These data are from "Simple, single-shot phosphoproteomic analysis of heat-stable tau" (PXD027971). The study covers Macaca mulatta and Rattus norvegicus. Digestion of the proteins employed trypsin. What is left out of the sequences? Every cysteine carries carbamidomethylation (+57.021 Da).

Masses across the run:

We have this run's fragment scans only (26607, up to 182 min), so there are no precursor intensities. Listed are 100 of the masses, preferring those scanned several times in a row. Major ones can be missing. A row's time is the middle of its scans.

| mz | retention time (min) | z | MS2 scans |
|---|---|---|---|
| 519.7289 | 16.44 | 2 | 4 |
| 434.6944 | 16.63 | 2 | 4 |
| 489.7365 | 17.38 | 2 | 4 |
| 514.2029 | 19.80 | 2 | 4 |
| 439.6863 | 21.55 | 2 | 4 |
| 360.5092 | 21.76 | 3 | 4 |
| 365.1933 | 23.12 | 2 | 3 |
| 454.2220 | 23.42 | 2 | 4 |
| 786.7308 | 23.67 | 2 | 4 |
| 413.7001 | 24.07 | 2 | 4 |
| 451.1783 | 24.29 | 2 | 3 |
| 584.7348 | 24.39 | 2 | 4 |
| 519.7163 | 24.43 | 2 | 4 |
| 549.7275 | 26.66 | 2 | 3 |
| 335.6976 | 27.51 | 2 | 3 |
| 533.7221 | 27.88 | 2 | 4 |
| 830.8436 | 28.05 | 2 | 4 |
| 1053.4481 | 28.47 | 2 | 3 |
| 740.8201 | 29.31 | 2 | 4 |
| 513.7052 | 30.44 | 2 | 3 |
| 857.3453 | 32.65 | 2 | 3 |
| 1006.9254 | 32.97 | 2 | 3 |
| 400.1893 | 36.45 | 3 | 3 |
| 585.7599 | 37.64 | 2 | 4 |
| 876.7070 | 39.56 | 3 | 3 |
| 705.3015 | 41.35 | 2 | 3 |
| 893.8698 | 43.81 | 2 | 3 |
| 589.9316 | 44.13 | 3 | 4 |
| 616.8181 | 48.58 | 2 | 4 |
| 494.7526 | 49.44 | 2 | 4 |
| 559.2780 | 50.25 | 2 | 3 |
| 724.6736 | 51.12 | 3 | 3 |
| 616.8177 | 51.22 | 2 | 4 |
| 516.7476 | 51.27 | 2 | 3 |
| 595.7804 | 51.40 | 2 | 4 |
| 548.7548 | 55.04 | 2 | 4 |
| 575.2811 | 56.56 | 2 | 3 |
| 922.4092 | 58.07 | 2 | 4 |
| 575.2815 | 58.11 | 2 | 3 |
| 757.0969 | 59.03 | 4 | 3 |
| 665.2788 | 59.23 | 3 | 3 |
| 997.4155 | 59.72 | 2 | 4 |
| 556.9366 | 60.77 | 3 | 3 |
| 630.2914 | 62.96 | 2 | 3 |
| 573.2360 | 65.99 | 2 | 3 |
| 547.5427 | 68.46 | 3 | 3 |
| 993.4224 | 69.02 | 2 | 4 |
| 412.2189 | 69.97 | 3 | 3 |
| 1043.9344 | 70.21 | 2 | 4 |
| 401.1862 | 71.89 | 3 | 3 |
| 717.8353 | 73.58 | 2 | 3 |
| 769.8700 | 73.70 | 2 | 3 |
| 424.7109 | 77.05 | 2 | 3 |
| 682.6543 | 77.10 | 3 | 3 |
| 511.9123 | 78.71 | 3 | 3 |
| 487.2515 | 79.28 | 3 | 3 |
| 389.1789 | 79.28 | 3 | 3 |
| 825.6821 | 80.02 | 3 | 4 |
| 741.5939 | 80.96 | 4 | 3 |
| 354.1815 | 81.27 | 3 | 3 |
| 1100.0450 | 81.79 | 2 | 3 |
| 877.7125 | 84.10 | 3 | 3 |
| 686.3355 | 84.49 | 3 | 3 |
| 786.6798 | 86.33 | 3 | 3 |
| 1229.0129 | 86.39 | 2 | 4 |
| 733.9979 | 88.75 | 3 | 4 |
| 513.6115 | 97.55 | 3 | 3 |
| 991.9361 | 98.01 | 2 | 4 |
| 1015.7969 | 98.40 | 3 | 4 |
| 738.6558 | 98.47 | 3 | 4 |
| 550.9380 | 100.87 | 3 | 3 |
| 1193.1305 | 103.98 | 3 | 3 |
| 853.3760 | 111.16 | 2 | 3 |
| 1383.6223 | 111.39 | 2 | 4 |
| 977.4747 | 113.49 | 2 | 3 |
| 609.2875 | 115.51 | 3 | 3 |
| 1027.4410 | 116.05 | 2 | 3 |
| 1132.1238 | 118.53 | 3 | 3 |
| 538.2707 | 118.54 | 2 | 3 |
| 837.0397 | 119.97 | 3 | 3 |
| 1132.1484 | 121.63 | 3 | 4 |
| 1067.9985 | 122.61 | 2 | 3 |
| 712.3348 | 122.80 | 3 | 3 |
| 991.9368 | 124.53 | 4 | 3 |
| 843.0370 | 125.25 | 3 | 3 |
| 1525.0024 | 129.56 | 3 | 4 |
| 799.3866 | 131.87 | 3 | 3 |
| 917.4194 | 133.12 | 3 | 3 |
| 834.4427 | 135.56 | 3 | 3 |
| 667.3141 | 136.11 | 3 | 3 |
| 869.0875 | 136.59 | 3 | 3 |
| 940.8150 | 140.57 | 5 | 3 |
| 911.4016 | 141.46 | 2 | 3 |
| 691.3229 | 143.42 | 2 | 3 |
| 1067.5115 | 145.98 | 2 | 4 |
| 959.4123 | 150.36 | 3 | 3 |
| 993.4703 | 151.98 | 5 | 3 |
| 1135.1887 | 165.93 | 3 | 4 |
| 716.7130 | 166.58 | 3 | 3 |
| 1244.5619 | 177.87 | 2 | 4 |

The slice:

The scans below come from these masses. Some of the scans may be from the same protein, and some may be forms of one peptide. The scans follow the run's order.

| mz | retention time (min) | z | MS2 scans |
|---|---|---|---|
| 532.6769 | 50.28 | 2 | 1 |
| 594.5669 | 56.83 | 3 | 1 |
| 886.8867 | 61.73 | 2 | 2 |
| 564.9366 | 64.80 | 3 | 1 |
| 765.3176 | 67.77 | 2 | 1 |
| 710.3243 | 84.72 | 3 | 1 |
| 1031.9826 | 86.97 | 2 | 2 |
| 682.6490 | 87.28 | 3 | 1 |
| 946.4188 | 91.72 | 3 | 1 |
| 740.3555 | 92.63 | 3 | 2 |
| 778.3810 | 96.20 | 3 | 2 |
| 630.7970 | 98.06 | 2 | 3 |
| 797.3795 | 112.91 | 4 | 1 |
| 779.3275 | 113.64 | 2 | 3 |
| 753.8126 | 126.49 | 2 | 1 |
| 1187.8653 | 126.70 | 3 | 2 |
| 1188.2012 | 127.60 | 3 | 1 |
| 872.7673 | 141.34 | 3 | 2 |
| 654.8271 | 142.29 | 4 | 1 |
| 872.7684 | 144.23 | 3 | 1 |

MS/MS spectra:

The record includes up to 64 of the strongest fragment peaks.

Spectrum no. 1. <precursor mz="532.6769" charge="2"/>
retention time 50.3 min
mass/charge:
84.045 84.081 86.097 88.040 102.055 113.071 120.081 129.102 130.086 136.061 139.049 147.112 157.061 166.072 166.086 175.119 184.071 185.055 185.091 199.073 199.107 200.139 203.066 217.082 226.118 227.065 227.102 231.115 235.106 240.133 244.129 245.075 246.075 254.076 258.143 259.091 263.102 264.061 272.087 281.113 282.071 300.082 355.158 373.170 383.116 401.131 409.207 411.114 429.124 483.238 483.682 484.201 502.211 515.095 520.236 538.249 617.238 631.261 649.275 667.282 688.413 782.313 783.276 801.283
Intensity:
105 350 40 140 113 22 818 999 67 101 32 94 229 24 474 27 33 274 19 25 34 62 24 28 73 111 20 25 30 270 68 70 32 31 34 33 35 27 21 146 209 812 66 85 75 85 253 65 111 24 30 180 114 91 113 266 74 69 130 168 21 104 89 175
Plausible peptides:
1. DES[Phospho]DEDFK, uncertain
Fragment annotation: {"129.102": "y1-H2O", "120.081": "imm. F", "84.081": "imm. K-NH3", "538.249": "y4", "409.207": "y3", "88.040": "a1", "102.055": "imm. E", "520.236": "y4-H2O", "429.124": "b4-H3PO4", "227.065": "b2-H2O", "84.045": "imm. E-H2O", "147.112": "y1", "245.075": "b2", "130.086": "y1-NH3", "483.682": "parent-H3PO4 2+", "217.082": "a2"}

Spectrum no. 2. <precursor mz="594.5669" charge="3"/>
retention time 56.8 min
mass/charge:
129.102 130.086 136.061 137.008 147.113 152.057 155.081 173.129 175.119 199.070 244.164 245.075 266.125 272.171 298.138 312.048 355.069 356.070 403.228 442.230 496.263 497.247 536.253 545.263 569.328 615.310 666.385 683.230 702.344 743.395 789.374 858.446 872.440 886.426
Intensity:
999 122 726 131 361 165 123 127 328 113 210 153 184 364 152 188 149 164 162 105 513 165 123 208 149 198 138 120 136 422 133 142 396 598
Plausible peptides:
1. S[Phospho]SDEENGPPSSPDLDR, uncertain
2. SS[Phospho]DEENGPPSSPDLDR, uncertain
The fragments leave the site open.
Fragment annotation, taking the likeliest candidate: {"886.426": "y8", "175.119": "y1", "615.310": "y5", "403.228": "y3", "702.344": "y6", "789.374": "y7"}

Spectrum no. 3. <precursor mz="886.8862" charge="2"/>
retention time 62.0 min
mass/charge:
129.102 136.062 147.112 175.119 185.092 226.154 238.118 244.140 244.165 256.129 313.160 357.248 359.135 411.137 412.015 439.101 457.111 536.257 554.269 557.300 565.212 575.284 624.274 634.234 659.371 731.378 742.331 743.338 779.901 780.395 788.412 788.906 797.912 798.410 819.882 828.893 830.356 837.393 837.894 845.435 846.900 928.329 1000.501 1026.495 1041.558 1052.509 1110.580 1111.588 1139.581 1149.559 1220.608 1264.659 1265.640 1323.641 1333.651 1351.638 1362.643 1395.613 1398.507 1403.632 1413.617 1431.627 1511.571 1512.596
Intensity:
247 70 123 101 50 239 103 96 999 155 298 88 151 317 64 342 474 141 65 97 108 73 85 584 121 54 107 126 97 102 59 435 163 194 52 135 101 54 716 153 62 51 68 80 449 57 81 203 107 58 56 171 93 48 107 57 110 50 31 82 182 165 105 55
Plausible peptides:
1. SRS[Phospho]PGS[Phospho]PVGEGTGSLPK, favoured
2. S[Phospho]RSPGS[Phospho]PVGEGTGSLPK, outside chance
The fragments leave the site open.
Fragment annotation, taking the likeliest candidate: {"244.165": "y2", "837.894": "parent-H3PO4 2+", "634.234": "b6-H3PO4", "1041.558": "y11", "411.137": "b3", "313.160": "b3-H3PO4", "129.102": "y1-H2O", "226.154": "y2-H2O", "1264.659": "y14-H3PO4", "1431.627": "b15-H3PO4", "845.435": "y9", "147.112": "y1", "659.371": "y7", "565.212": "b5", "830.356": "b8-H3PO4", "244.140": "b2", "357.248": "y3", "1110.580": "y12-H3PO4", "788.412": "y8", "928.329": "b8", "1398.507": "b14-H2O"}

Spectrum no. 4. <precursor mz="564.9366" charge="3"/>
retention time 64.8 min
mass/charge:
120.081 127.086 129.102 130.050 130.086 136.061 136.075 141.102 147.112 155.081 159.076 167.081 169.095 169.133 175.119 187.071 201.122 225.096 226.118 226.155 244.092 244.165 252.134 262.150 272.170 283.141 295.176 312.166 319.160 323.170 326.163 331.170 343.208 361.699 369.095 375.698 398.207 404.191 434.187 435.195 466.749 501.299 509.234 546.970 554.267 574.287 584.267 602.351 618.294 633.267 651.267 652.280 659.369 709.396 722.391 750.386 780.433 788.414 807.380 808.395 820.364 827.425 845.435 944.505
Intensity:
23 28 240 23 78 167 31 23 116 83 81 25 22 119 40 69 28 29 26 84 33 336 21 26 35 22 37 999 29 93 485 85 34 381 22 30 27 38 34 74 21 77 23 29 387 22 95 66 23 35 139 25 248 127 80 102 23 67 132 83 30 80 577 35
Plausible peptides:
1. SRSPGS[Phospho]PVGEGTGSLPK, probable
Fragment annotation: {"845.435": "y9", "326.163": "b7-H3PO4 2+", "554.267": "b6-H3PO4", "244.165": "y2", "659.369": "y7", "129.102": "y1-H2O", "147.112": "y1", "750.386": "b8-H3PO4", "331.170": "b3", "226.155": "y2-H2O", "155.081": "internal PG", "159.076": "internal GT", "827.425": "y9-H2O", "130.086": "y1-NH3", "501.299": "y5", "187.071": "internal GE", "788.414": "y8", "602.351": "y6", "944.505": "y10", "244.092": "internal GEG", "375.698": "b8-H3PO4 2+", "201.122": "internal SL", "127.086": "internal PG-CO"}

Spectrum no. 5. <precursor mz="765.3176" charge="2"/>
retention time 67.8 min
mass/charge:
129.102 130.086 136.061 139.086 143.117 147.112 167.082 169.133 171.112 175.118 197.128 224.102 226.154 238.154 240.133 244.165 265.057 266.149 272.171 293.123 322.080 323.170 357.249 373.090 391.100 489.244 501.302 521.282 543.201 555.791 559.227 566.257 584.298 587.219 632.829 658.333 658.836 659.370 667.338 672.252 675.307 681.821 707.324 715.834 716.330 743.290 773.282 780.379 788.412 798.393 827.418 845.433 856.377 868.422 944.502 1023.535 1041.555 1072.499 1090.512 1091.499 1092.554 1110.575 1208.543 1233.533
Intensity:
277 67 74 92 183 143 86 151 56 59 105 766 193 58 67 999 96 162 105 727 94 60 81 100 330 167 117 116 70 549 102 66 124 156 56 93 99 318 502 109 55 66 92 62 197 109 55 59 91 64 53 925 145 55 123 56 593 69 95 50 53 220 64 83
Against scan 4, the neutral mass is about 163.17 Da lighter. The peaks in common include scan 4's y1, y2, y5, y7, y8, y9 and y10.
Plausible peptides:
1. S[Phospho]PGS[Phospho]PVGEGTGSLPK, secure
Fragment annotation: {"244.165": "y2", "845.433": "y9", "224.102": "b3-H3PO4", "1041.555": "y11", "555.791": "y12-H3PO4 2+", "391.100": "b4-H3PO4", "659.370": "y7", "129.102": "y1-H2O", "1110.575": "y12-H3PO4", "716.330": "parent-H3PO4 2+", "226.154": "y2-H2O", "587.219": "b6-H3PO4", "169.133": "internal PV-CO", "147.112": "y1", "584.298": "y13-H3PO4 2+", "944.502": "y10", "501.302": "y5", "521.282": "y11 2+", "197.128": "internal PV", "265.057": "b2", "322.080": "b3", "788.412": "y8", "167.082": "b2-H3PO4", "357.249": "y3", "130.086": "y1-NH3", "681.821": "y14 2+", "1208.543": "y12", "1023.535": "y11-H2O", "632.829": "y14-H3PO4 2+", "773.282": "b8-H3PO4", "827.418": "y9-H2O"}

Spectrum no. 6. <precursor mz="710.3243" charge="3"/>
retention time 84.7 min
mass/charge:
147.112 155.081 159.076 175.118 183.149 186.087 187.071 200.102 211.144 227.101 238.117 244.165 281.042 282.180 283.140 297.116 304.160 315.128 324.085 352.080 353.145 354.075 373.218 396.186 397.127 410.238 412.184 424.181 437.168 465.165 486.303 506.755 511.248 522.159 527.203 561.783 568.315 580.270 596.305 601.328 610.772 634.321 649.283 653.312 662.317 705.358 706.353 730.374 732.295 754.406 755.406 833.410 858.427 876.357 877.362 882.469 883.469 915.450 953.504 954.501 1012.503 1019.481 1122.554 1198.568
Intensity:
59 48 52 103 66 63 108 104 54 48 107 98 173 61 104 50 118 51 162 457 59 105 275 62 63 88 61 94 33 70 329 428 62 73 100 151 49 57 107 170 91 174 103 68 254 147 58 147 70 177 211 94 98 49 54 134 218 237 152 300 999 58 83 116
Plausible peptides:
1. DAS[Phospho]PAPLAQGEPGQEDLPTR, secure
Fragment annotation: {"1012.503": "y9", "506.755": "y9 2+", "486.303": "y4", "373.218": "y3", "915.450": "y8", "634.321": "b7-H3PO4", "601.328": "y5", "730.374": "y6", "705.358": "b8-H3PO4", "1198.568": "y11", "187.071": "b2", "596.305": "internal PLAQGE", "200.102": "internal AQ", "283.140": "internal PGQ", "175.118": "y1", "858.427": "y7", "424.181": "b5-H3PO4", "833.410": "b9-H3PO4", "410.238": "internal PLAQ", "522.159": "b5", "732.295": "b7", "183.149": "internal PL-CO", "186.087": "internal QG", "282.180": "internal APL", "412.184": "internal QGEP", "353.145": "b4-H3PO4", "1019.481": "b11-H3PO4", "211.144": "internal PL", "159.076": "a2", "315.128": "internal QGE", "297.116": "internal QGE-H2O", "155.081": "internal PG", "227.101": "internal EP"}

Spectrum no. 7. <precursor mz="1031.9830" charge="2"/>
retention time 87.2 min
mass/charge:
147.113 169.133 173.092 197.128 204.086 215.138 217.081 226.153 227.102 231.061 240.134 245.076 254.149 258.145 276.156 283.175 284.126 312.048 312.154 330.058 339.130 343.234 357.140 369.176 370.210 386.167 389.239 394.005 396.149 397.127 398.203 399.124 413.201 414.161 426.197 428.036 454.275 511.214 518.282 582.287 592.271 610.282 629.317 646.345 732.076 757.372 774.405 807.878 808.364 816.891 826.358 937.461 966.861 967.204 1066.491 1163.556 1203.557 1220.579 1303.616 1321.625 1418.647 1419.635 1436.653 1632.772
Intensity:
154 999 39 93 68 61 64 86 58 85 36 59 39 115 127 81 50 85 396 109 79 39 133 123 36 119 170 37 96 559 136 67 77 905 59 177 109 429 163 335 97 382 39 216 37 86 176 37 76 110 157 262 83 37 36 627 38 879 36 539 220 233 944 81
Plausible peptides:
1. QTSGGPVDTGPEYQQELEK, secure
Fragment annotation: {"169.133": "internal PV-CO", "1436.653": "y12", "414.161": "b5-NH3", "1220.579": "y10", "1163.556": "y9", "1321.625": "y11", "511.214": "b6-NH3", "312.154": "internal PVD", "610.282": "b7-NH3", "582.287": "y9 2+", "937.461": "y7", "1419.635": "y12-NH3", "1418.647": "y12-H2O", "646.345": "y5", "774.405": "y6", "389.239": "y3", "518.282": "y4", "826.358": "b9-NH3", "147.113": "y1", "357.140": "b4-NH3", "276.156": "y2", "369.176": "internal GPVD", "386.167": "internal QQE", "258.145": "y2-H2O", "816.891": "y14 2+", "197.128": "internal PV", "757.372": "y6-NH3", "1632.772": "y14", "413.201": "internal PVDT", "217.081": "internal DT", "227.102": "internal PE", "284.126": "internal GPE", "254.149": "internal GPV", "629.317": "y5-NH3", "1203.557": "y10-NH3", "807.878": "y14-H2O 2+", "1303.616": "y11-H2O"}

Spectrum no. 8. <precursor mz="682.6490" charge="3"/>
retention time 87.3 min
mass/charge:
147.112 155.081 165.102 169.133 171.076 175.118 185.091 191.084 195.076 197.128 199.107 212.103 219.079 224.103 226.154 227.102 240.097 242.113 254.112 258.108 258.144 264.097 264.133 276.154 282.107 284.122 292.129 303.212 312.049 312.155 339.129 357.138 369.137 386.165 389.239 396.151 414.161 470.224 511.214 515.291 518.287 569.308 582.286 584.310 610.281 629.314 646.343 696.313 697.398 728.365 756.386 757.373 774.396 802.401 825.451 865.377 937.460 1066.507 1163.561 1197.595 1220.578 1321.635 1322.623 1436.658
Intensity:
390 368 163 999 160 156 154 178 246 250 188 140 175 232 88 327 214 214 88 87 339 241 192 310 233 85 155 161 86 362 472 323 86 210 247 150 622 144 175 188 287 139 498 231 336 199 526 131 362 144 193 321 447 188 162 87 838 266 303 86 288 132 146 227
Compared with scan 7, the neutral mass is about 17.03 Da lighter. The peaks in common include that scan's y5, y6, y7, y9, y9 2+, y10, y11 and y12.
Plausible peptides:
1. [Gln->pyro-Glu]-QTSGGPVDTGPEYQQELEK, secure
Fragment annotation: {"169.133": "internal PV-CO", "937.460": "y7", "414.161": "b5", "646.343": "y5", "582.286": "y9 2+", "339.129": "b4-H2O", "774.396": "y6", "147.112": "y1", "155.081": "internal GP", "312.155": "internal PVD", "258.144": "y2-H2O", "610.281": "b7", "227.102": "internal PE", "357.138": "b4", "757.373": "y6-NH3", "276.154": "y2", "1163.561": "y9", "1220.578": "y10", "518.287": "y4", "1066.507": "y8", "197.128": "internal PV", "389.239": "y3", "195.076": "b2-H2O", "282.107": "b3-H2O", "1436.658": "y12", "240.097": "internal QE-H2O", "386.165": "a5", "629.314": "y5-NH3", "756.386": "y6-H2O", "264.133": "internal YQ-CO", "199.107": "internal PE-CO", "511.214": "b6", "292.129": "internal YQ", "185.091": "a2", "396.151": "b5-H2O", "470.224": "internal PVDTG", "212.103": "internal GGP", "1321.635": "y11", "258.108": "internal QE", "865.377": "b10-H2O", "284.122": "internal GPE"}

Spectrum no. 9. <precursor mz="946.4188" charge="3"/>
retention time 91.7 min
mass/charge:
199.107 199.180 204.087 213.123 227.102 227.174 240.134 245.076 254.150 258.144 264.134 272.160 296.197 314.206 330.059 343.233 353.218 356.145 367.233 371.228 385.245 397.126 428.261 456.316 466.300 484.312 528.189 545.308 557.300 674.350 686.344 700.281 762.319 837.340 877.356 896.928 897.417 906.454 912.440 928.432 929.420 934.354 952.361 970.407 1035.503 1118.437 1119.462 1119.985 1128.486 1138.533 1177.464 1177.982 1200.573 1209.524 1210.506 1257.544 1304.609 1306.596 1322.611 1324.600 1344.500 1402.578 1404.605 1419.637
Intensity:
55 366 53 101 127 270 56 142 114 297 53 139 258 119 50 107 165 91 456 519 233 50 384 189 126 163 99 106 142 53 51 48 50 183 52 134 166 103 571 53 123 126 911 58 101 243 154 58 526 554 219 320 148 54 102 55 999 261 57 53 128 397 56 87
Plausible peptides:
1. LLSAVPEEGDATHDPS[Phospho]PEPEEEPGVR, probable
Fragment annotation: {"1304.609": "y12-H3PO4", "912.440": "y8", "1138.533": "y10", "1128.486": "y21-H3PO4 2+", "371.228": "internal LSAV", "367.233": "b4-H2O", "1402.578": "y12", "428.261": "y4", "199.180": "a2", "258.144": "internal SAV", "227.174": "b2", "296.197": "b3-H2O", "385.245": "b4", "1177.464": "y21 2+", "456.316": "a5", "484.312": "b5", "557.300": "y5", "272.160": "internal LSA", "227.102": "internal PE", "466.300": "b5-H2O", "314.206": "b3", "254.150": "internal PGV", "528.189": "internal PEEGD", "356.145": "internal PEE", "1419.637": "y13-H3PO4", "240.134": "internal SAV-H2O", "199.107": "internal PE-CO", "686.344": "y6"}

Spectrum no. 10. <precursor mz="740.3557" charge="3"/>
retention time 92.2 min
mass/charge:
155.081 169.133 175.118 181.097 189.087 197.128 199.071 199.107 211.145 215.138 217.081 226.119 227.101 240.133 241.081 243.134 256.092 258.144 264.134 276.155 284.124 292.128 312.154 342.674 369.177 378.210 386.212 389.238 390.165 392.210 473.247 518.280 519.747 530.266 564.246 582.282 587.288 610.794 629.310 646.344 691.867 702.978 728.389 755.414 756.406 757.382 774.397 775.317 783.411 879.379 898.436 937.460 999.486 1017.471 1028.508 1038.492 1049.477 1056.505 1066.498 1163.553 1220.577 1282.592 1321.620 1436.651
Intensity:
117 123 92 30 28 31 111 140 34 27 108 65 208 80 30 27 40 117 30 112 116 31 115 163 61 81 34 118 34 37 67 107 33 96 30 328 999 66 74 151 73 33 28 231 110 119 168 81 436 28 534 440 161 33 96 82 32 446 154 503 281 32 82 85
Relative to scan 7, this peptide measures about 156.09 Da heavier. Shared peaks include scan 7's y5, y6, y7, y9, y9 2+, y10, y11 and y12.
Plausible peptides:
1. RQTSGGPVDTGPEYQQELEK, secure
Fragment annotation: {"587.288": "b6", "898.436": "b9", "1163.553": "y9", "1056.505": "b11", "937.460": "y7", "783.411": "b8", "582.282": "y9 2+", "1220.577": "y10", "755.414": "a8", "227.101": "internal PE", "774.397": "y6", "342.674": "b7 2+", "999.486": "b10", "1066.498": "y8", "646.344": "y5", "199.107": "internal PE-CO", "169.133": "internal PV-CO", "389.238": "y3", "258.144": "y2-H2O", "155.081": "internal GP", "284.124": "internal GPE", "312.154": "internal PVD", "276.155": "y2", "199.071": "internal DT-H2O", "217.081": "internal DT", "518.280": "y4", "1028.508": "a11", "530.266": "b5", "1436.651": "y12", "1321.620": "y11", "1038.492": "b11-H2O", "629.310": "y5-NH3", "473.247": "b4", "610.794": "y10 2+", "369.177": "internal GPVD", "392.210": "b8 2+", "390.165": "internal PEY", "386.212": "b3", "519.747": "b11-H2O 2+", "1282.592": "b13", "1049.477": "y8-NH3", "197.128": "internal PV", "292.128": "internal YQ", "264.134": "internal YQ-CO", "189.087": "internal TS", "215.138": "internal EL-CO", "243.134": "internal EL"}

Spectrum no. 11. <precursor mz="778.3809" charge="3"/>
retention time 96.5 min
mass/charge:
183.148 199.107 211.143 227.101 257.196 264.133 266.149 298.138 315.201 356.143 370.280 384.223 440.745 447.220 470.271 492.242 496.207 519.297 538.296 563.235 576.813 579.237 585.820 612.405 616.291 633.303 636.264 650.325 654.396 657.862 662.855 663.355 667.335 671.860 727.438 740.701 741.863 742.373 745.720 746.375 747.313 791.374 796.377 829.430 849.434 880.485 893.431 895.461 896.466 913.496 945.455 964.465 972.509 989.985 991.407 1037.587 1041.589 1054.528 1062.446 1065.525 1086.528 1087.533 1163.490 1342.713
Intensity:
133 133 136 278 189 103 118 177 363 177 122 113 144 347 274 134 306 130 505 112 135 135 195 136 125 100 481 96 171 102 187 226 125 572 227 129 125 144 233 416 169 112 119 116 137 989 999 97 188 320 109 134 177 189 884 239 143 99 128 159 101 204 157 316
Plausible peptides:
1. ASPPAPEPSS[Phospho]PNAAVPEAIPTPR, outside chance
2. AS[Phospho]PPAPEPSSPNAAVPEAIPTPR, outside chance
3. ASPPAPEPS[Phospho]SPNAAVPEAIPTPR, outside chance
The fragments leave the site open.
Fragment annotation, taking the likeliest candidate: {"880.485": "y8", "470.271": "y4", "745.720": "parent-H3PO4 3+", "654.396": "y6", "440.745": "y8 2+", "741.863": "y14-NH3 2+", "657.862": "y13-H2O 2+", "650.325": "b7"}

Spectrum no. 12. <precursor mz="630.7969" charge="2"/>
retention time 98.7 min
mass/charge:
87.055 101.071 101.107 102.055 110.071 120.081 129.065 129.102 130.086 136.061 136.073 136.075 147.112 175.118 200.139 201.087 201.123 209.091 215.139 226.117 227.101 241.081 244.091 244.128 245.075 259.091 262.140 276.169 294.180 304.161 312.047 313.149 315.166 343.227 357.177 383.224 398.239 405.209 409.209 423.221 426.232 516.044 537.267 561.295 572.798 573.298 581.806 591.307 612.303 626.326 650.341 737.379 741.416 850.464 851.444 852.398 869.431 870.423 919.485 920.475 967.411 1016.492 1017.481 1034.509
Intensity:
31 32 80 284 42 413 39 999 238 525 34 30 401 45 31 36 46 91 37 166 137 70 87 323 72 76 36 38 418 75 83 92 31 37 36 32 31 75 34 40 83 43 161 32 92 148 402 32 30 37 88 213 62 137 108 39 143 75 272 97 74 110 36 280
Plausible peptides:
1. KDS[Phospho]LSINEFK, secure
Fragment annotation: {"129.102": "y1-H2O", "294.180": "y2", "120.081": "imm. F", "581.806": "parent-H3PO4 2+", "147.112": "y1", "244.128": "b2", "102.055": "imm. E", "1034.509": "y9-H3PO4", "919.485": "y8-H3PO4", "130.086": "y1-NH3", "737.379": "y6", "226.117": "b2-H2O", "537.267": "y4", "869.431": "b8-H3PO4", "227.101": "b2-NH3", "850.464": "y7", "1016.492": "b9-H3PO4", "313.149": "b3-H3PO4", "650.341": "y5", "244.091": "internal NE", "426.232": "b4-H3PO4", "101.107": "a1", "405.209": "y3-H2O", "967.411": "b8", "201.123": "internal LS", "423.221": "y3", "276.169": "y2-H2O", "357.177": "internal INE", "315.166": "internal SIN", "87.055": "imm. N"}

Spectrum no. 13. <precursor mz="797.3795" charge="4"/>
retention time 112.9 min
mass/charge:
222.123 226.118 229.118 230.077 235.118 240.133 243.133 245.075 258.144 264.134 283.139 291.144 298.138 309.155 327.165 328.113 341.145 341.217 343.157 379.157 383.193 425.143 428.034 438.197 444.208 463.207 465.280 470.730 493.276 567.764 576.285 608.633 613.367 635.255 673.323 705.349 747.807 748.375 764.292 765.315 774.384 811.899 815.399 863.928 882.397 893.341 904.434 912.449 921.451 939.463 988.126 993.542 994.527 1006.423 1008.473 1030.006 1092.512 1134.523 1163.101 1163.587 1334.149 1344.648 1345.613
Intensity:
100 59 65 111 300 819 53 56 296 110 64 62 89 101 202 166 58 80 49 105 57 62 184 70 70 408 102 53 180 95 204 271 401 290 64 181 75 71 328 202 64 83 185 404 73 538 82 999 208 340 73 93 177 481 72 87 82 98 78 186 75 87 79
Plausible peptides:
1. EKS[Phospho]PPDQPAVPHPPPSTPIKLEEGDGCAR, probable
Fragment annotation: {"912.449": "y17 2+", "240.133": "b2-H2O", "893.341": "y8", "1006.423": "y9", "463.207": "y4", "863.928": "y16 2+", "764.292": "y7", "235.118": "internal PH", "258.144": "b2", "635.255": "y6", "608.633": "y17 3+", "921.451": "y26 3+", "576.285": "y16 3+", "327.165": "b3-H3PO4", "815.399": "y15 2+", "230.077": "internal GDG", "1134.523": "y10", "567.764": "y10 2+", "1344.648": "y12", "1163.101": "y22 2+", "438.197": "internal PPDQ", "425.143": "b3", "226.118": "internal QP", "341.145": "internal PDQ", "383.193": "internal PPST", "243.133": "internal LE"}

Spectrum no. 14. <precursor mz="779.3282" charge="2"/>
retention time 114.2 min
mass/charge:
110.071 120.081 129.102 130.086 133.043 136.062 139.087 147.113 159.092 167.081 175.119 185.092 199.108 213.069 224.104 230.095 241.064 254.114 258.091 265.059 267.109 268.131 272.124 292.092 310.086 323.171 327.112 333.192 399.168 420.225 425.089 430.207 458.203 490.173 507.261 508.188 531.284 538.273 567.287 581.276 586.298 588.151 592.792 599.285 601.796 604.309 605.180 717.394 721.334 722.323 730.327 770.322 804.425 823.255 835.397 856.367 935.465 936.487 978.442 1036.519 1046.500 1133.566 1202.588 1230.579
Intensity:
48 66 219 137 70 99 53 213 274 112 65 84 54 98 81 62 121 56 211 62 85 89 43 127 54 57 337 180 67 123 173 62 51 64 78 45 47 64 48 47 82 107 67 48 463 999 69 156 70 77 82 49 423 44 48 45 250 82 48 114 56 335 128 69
Plausible peptides:
1. CPS[Phospho]PTMSLPSSWK, secure
Fragment annotation: {"604.309": "y5", "601.796": "y11-H3PO4 2+", "804.425": "y7", "327.112": "b3-H3PO4", "1133.566": "y10", "159.092": "imm. W", "935.465": "y8", "129.102": "y1-H2O", "147.113": "y1", "258.091": "b2", "333.192": "y2", "425.089": "b3", "717.394": "y6", "130.086": "y1-NH3", "1202.588": "y11-H3PO4", "420.225": "y3", "1036.519": "y9", "167.081": "internal PS-H2O", "185.092": "internal PS", "586.298": "y5-H2O", "507.261": "y4", "133.043": "a1", "605.180": "b5-H2O", "265.059": "internal PS[Phospho]", "230.095": "a2", "254.114": "internal PSS-H2O", "199.108": "internal PT", "458.203": "internal PSSW", "770.322": "parent-H2O 2+", "567.287": "y10 2+", "856.367": "b8-H3PO4", "823.255": "b7-H2O", "272.124": "internal PSS"}

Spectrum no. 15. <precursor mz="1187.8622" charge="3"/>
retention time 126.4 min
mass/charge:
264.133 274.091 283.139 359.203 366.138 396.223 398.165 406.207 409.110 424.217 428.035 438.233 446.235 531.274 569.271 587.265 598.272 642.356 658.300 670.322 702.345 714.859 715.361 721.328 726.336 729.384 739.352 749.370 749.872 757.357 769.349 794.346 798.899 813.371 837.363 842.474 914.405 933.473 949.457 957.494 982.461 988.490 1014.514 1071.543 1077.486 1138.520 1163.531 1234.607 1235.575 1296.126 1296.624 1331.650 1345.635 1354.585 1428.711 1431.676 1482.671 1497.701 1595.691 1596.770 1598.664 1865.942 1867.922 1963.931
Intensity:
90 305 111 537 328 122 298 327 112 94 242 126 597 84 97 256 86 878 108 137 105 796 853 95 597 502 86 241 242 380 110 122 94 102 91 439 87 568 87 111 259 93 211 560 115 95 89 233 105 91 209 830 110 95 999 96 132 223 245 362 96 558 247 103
Plausible peptides:
1. SS[Phospho]PGLYTSPGQDSLQPTAVS[Phospho]PPYGGDISPVSPSR, uncertain
2. SSPGLYTS[Phospho]PGQDSLQPTAVS[Phospho]PPYGGDISPVSPSR, outside chance
3. S[Phospho]SPGLYTSPGQDSLQPTAVS[Phospho]PPYGGDISPVSPSR, outside chance
4. SSPGLYT[Phospho]SPGQDSLQPTAVS[Phospho]PPYGGDISPVSPSR, outside chance
The fragments leave the site open.
Fragment annotation, taking the likeliest candidate: {"1428.711": "y14", "642.356": "y6", "715.361": "y14 2+ iso1", "1331.650": "y13", "714.859": "y14 2+", "446.235": "y4", "933.473": "y19-H3PO4 2+", "1071.543": "y11", "1865.942": "y19-H3PO4", "359.203": "y3", "729.384": "y7", "842.474": "y8", "398.165": "internal PGQD", "982.461": "y19 2+", "1595.691": "y15", "749.872": "y15-H3PO4 2+ iso1", "749.370": "y15-H3PO4 2+", "1234.607": "y12", "1014.514": "y10", "1296.624": "y26-H3PO4 2+ iso1", "409.110": "b4", "283.139": "internal PGQ", "957.494": "y9", "1963.931": "y19", "1598.664": "b15", "798.899": "y16-H3PO4 2+", "424.217": "b5-H3PO4", "1296.126": "y26-H3PO4 2+"}

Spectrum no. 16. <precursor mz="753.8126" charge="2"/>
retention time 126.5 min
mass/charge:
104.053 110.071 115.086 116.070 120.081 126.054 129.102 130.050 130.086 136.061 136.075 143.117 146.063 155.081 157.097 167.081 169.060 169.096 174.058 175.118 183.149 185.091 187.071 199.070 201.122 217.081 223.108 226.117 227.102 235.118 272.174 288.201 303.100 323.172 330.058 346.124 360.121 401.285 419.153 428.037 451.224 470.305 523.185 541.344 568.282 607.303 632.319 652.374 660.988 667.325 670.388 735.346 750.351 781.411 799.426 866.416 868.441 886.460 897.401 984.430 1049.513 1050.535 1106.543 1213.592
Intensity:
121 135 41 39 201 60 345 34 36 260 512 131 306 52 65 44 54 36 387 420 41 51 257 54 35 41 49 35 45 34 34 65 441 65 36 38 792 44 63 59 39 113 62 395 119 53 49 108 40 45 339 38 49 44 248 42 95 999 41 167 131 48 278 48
Plausible peptides:
1. [Acetyl]-MEGYSEEAS[Phospho]LLR, secure
Fragment annotation: {"886.460": "y8-H3PO4", "360.121": "b3", "136.075": "imm. Y", "303.100": "b2", "175.118": "y1", "541.344": "y5-H3PO4", "174.058": "b1", "670.388": "y6-H3PO4", "146.063": "a1", "1106.543": "y10-H3PO4", "187.071": "internal EG", "799.426": "y7-H3PO4", "984.430": "y8", "1049.513": "y9-H3PO4", "104.053": "imm. M", "568.282": "y4", "470.305": "y4-H3PO4", "288.201": "y2", "523.185": "b4", "199.070": "internal SE-H2O", "169.060": "internal EG-H2O", "750.351": "y6-H2O", "401.285": "y3", "217.081": "internal SE", "897.401": "y7", "346.124": "internal SEE"}

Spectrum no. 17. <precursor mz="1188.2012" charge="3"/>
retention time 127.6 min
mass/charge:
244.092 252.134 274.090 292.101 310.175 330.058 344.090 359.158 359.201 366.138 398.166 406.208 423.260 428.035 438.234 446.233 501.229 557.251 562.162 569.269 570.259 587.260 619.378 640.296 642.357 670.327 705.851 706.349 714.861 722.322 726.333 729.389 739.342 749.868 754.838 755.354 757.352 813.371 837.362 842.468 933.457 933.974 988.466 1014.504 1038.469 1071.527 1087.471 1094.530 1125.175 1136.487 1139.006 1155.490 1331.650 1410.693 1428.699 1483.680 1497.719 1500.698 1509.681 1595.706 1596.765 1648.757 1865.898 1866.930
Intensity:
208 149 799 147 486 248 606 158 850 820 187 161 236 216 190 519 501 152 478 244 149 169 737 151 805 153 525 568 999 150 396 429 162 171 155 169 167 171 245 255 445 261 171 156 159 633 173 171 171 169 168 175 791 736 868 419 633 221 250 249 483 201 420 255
Plausible peptides:
1. SSPGLYTS[Phospho]PGQDSLQPTAVS[Phospho]PPYGGDISPVSPSR as its M+1 isotope, outside chance
2. SS[Phospho]PGLYTSPGQDSLQPTAVS[Phospho]PPYGGDISPVSPSR as its M+1 isotope, outside chance
3. SSPGLYT[Phospho]SPGQDSLQPTAVS[Phospho]PPYGGDISPVSPSR as its M+1 isotope, outside chance
4. S[Phospho]SPGLYTSPGQDSLQPTAVS[Phospho]PPYGGDISPVSPSR as its M+1 isotope, outside chance
The fragments leave the site open.
Fragment annotation, taking the likeliest candidate: {"714.861": "y14 2+", "1428.699": "y14", "359.201": "y3", "642.357": "y6", "1331.650": "y13", "1410.693": "y14-H2O", "1071.527": "y11", "1497.719": "y15-H3PO4", "706.349": "b7", "705.851": "y14-H2O 2+", "446.233": "y4", "1596.765": "y31-H3PO4 2+", "933.457": "y19-H3PO4 2+", "729.389": "y7", "1865.898": "y19-H3PO4", "842.468": "y8", "1595.706": "y15", "1500.698": "b15-H3PO4", "244.092": "internal QD", "398.166": "internal PGQD", "1155.490": "b11", "1094.530": "y21-NH3 2+", "1014.504": "y10"}

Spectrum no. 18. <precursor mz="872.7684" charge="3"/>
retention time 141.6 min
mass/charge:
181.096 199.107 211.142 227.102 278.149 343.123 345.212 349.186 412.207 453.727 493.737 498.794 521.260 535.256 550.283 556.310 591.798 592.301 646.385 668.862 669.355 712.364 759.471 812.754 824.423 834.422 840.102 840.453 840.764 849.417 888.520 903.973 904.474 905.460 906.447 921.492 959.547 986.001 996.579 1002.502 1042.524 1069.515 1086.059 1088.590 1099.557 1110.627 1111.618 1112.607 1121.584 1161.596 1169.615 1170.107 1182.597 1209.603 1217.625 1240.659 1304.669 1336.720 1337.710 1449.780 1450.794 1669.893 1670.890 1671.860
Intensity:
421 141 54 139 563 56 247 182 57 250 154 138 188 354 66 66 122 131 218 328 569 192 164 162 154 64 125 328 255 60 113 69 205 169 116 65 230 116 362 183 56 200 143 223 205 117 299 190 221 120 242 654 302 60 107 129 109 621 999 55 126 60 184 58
Plausible peptides:
1. T[Phospho]PPASLYHGYLPENGVLRPEPTK, probable
2. TPPAS[Phospho]LYHGYLPENGVLRPEPTK, outside chance
The fragments leave the site open.
Fragment annotation, taking the likeliest candidate: {"1170.107": "y21 2+ iso1", "1336.720": "y12", "278.149": "b3-H3PO4", "181.096": "b2-H3PO4", "996.579": "y9", "535.256": "b10-H3PO4 2+", "668.862": "y12 2+", "1182.597": "b11-H3PO4", "453.727": "b9-H3PO4 2+", "345.212": "y3", "1169.615": "y21 2+", "1069.515": "b10-H3PO4", "712.364": "b7-H3PO4", "349.186": "b4-H3PO4", "498.794": "y9 2+", "592.301": "b11-H3PO4 2+ iso1", "840.102": "parent-H3PO4 3+", "591.798": "b11-H3PO4 2+", "1110.627": "y10", "906.447": "b9-H3PO4", "903.973": "y16 2+", "849.417": "b8-H3PO4", "1669.893": "y15", "1449.780": "y13"}

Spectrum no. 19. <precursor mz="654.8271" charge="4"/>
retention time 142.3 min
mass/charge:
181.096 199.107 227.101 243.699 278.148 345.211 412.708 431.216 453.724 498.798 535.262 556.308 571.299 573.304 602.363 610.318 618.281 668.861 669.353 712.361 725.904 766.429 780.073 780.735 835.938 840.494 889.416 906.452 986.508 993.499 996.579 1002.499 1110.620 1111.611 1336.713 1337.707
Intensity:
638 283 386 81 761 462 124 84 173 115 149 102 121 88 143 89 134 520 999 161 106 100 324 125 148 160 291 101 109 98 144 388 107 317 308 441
The same neutral mass as scan 18, at another charge. A modification may sit on another residue here, which would move the fragments between the two sites. Shared peaks include that scan's y3, y9, y9 2+, y10, y12 and y12 2+.
Plausible peptides:
1. TPPAS[Phospho]LYHGYLPENGVLRPEPTK, uncertain
2. T[Phospho]PPASLYHGYLPENGVLRPEPTK, outside chance
The fragments leave the site open.
Fragment annotation, taking the likeliest candidate: {"278.148": "b3-H2O", "181.096": "b2-H2O", "668.861": "y12 2+", "345.211": "y3", "1337.707": "y12 iso1", "227.101": "internal PE", "1336.713": "y12", "199.107": "b2", "453.724": "b9-H3PO4 2+", "712.361": "b7-H3PO4", "840.494": "y7", "996.579": "y9", "571.299": "y5", "498.798": "y9 2+", "1110.620": "y10", "610.318": "internal PENGVL"}

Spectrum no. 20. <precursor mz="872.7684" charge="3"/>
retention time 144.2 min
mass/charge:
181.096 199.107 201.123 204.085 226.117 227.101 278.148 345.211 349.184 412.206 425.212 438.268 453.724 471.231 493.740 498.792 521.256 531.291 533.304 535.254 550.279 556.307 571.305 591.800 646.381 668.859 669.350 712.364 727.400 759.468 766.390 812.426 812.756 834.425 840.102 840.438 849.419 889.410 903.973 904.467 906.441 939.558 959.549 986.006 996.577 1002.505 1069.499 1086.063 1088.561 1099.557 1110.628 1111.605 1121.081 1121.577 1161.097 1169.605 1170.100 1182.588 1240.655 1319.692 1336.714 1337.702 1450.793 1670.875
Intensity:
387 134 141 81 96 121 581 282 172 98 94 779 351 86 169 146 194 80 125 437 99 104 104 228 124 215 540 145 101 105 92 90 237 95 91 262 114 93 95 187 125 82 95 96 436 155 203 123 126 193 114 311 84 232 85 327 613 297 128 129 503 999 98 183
Same precursor as scan 18, but 3 min later. Recurring here: that scan's y3, y9, y9 2+, y10, y12, y12 2+, y16 2+ and y21 2+.
Plausible peptides:
1. T[Phospho]PPASLYHGYLPENGVLRPEPTK, secure
Fragment annotation: {"1170.100": "y21 2+ iso1", "278.148": "b3-H3PO4", "1336.714": "y12", "535.254": "b10-H3PO4 2+", "996.577": "y9", "181.096": "b2-H3PO4", "453.724": "b9-H3PO4 2+", "1169.605": "y21 2+", "1182.588": "b11-H3PO4", "345.211": "y3", "840.438": "parent-H3PO4 3+ iso1", "812.756": "y22 3+ iso1", "591.800": "b11-H3PO4 2+", "668.859": "y12 2+", "1069.499": "b10-H3PO4", "904.467": "y16 2+ iso1", "349.184": "b4-H3PO4", "498.792": "y9 2+", "712.364": "b7-H3PO4", "201.123": "internal SL", "199.107": "internal PT", "1319.692": "y12-NH3", "906.441": "b9-H3PO4", "227.101": "internal PE", "1110.628": "y10", "849.419": "b8-H3PO4", "571.305": "y5", "727.400": "y6", "903.973": "y16 2+", "425.212": "b8-H3PO4 2+", "840.102": "parent-H3PO4 3+", "812.426": "y22 3+", "471.231": "internal LYHG", "1161.097": "y21-NH3 2+", "1121.081": "y20 2+", "939.558": "y8"}

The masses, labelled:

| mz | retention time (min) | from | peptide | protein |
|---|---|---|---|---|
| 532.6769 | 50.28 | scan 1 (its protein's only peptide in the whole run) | DES[Phospho]DEDFK (uncertain) | SLX4, if the peptide is right (rests on one peptide) |
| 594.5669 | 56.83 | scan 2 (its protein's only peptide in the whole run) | S[Phospho]SDEENGPPSSPDLDR (site uncertain) | AKT1S1 (rests on one peptide) |
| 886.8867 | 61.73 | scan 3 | SRS[Phospho]PGS[Phospho]PVGEGTGSLPK (site uncertain) | ADD1 |
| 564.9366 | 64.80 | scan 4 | SRSPGS[Phospho]PVGEGTGSLPK | ADD1 |
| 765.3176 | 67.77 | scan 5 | S[Phospho]PGS[Phospho]PVGEGTGSLPK | ADD1 |
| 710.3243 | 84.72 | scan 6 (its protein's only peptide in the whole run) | DAS[Phospho]PAPLAQGEPGQEDLPTR | PHRF1 (rests on one peptide) |
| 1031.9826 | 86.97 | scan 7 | QTSGGPVDTGPEYQQELEK | ATP5PF |
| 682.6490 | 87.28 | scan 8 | [Gln->pyro-Glu]-QTSGGPVDTGPEYQQELEK | ATP5PF |
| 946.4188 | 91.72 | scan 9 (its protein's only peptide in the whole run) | LLSAVPEEGDATHDPS[Phospho]PEPEEEPGVR | PSD2 (rests on one peptide) |
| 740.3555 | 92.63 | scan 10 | RQTSGGPVDTGPEYQQELEK | ATP5PF |
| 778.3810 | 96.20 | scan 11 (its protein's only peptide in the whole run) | ASPPAPEPSS[Phospho]PNAAVPEAIPTPR (only a guess) | SCAND1, if the peptide is right (rests on one peptide) |
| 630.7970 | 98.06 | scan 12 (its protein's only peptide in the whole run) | KDS[Phospho]LSINEFK | S100A13 (rests on one peptide) |
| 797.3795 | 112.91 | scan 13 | EKS[Phospho]PPDQPAVPHPPPSTPIKLEEGDGCAR | a variant or close relative of ADD1 |
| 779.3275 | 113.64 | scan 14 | CPS[Phospho]PTMSLPSSWK | NDST1 |
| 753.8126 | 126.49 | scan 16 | [Acetyl]-MEGYSEEAS[Phospho]LLR | NDST1 |
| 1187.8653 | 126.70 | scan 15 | SS[Phospho]PGLYTSPGQDSLQPTAVS[Phospho]PPYGGDISPVSPSR (site uncertain) | NDST1 |
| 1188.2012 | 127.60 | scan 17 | SSPGLYTS[Phospho]PGQDSLQPTAVS[Phospho]PPYGGDISPVSPSR as its M+1 isotope (site uncertain) | NDST1 |
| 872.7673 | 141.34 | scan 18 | T[Phospho]PPASLYHGYLPENGVLRPEPTK (site uncertain) | NDST1 |
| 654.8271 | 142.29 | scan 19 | TPPAS[Phospho]LYHGYLPENGVLRPEPTK (site uncertain) | NDST1 |
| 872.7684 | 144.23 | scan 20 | T[Phospho]PPASLYHGYLPENGVLRPEPTK | NDST1 |

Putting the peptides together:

- Scans 3, 4, 5 and 13: 3 peptides of Alpha-adducin (ADD1, G7MFT4) or of its close relatives.
- Scans 7, 8 and 10: 2 peptides of ATP synthase peripheral stalk subunit F6, mitochondrial (ATP5PF, F7E138). These scans cover residues 62-81 of its 116 residues.
- Scans 14, 15, 16, 17, 18, 19 and 20: 4 peptides of N-deacetylase and N-sulfotransferase 1 (NDST1, F6PL92). These scans cover residues 245-256, 752-764, 783-805 and 863-896 of its 1141 residues.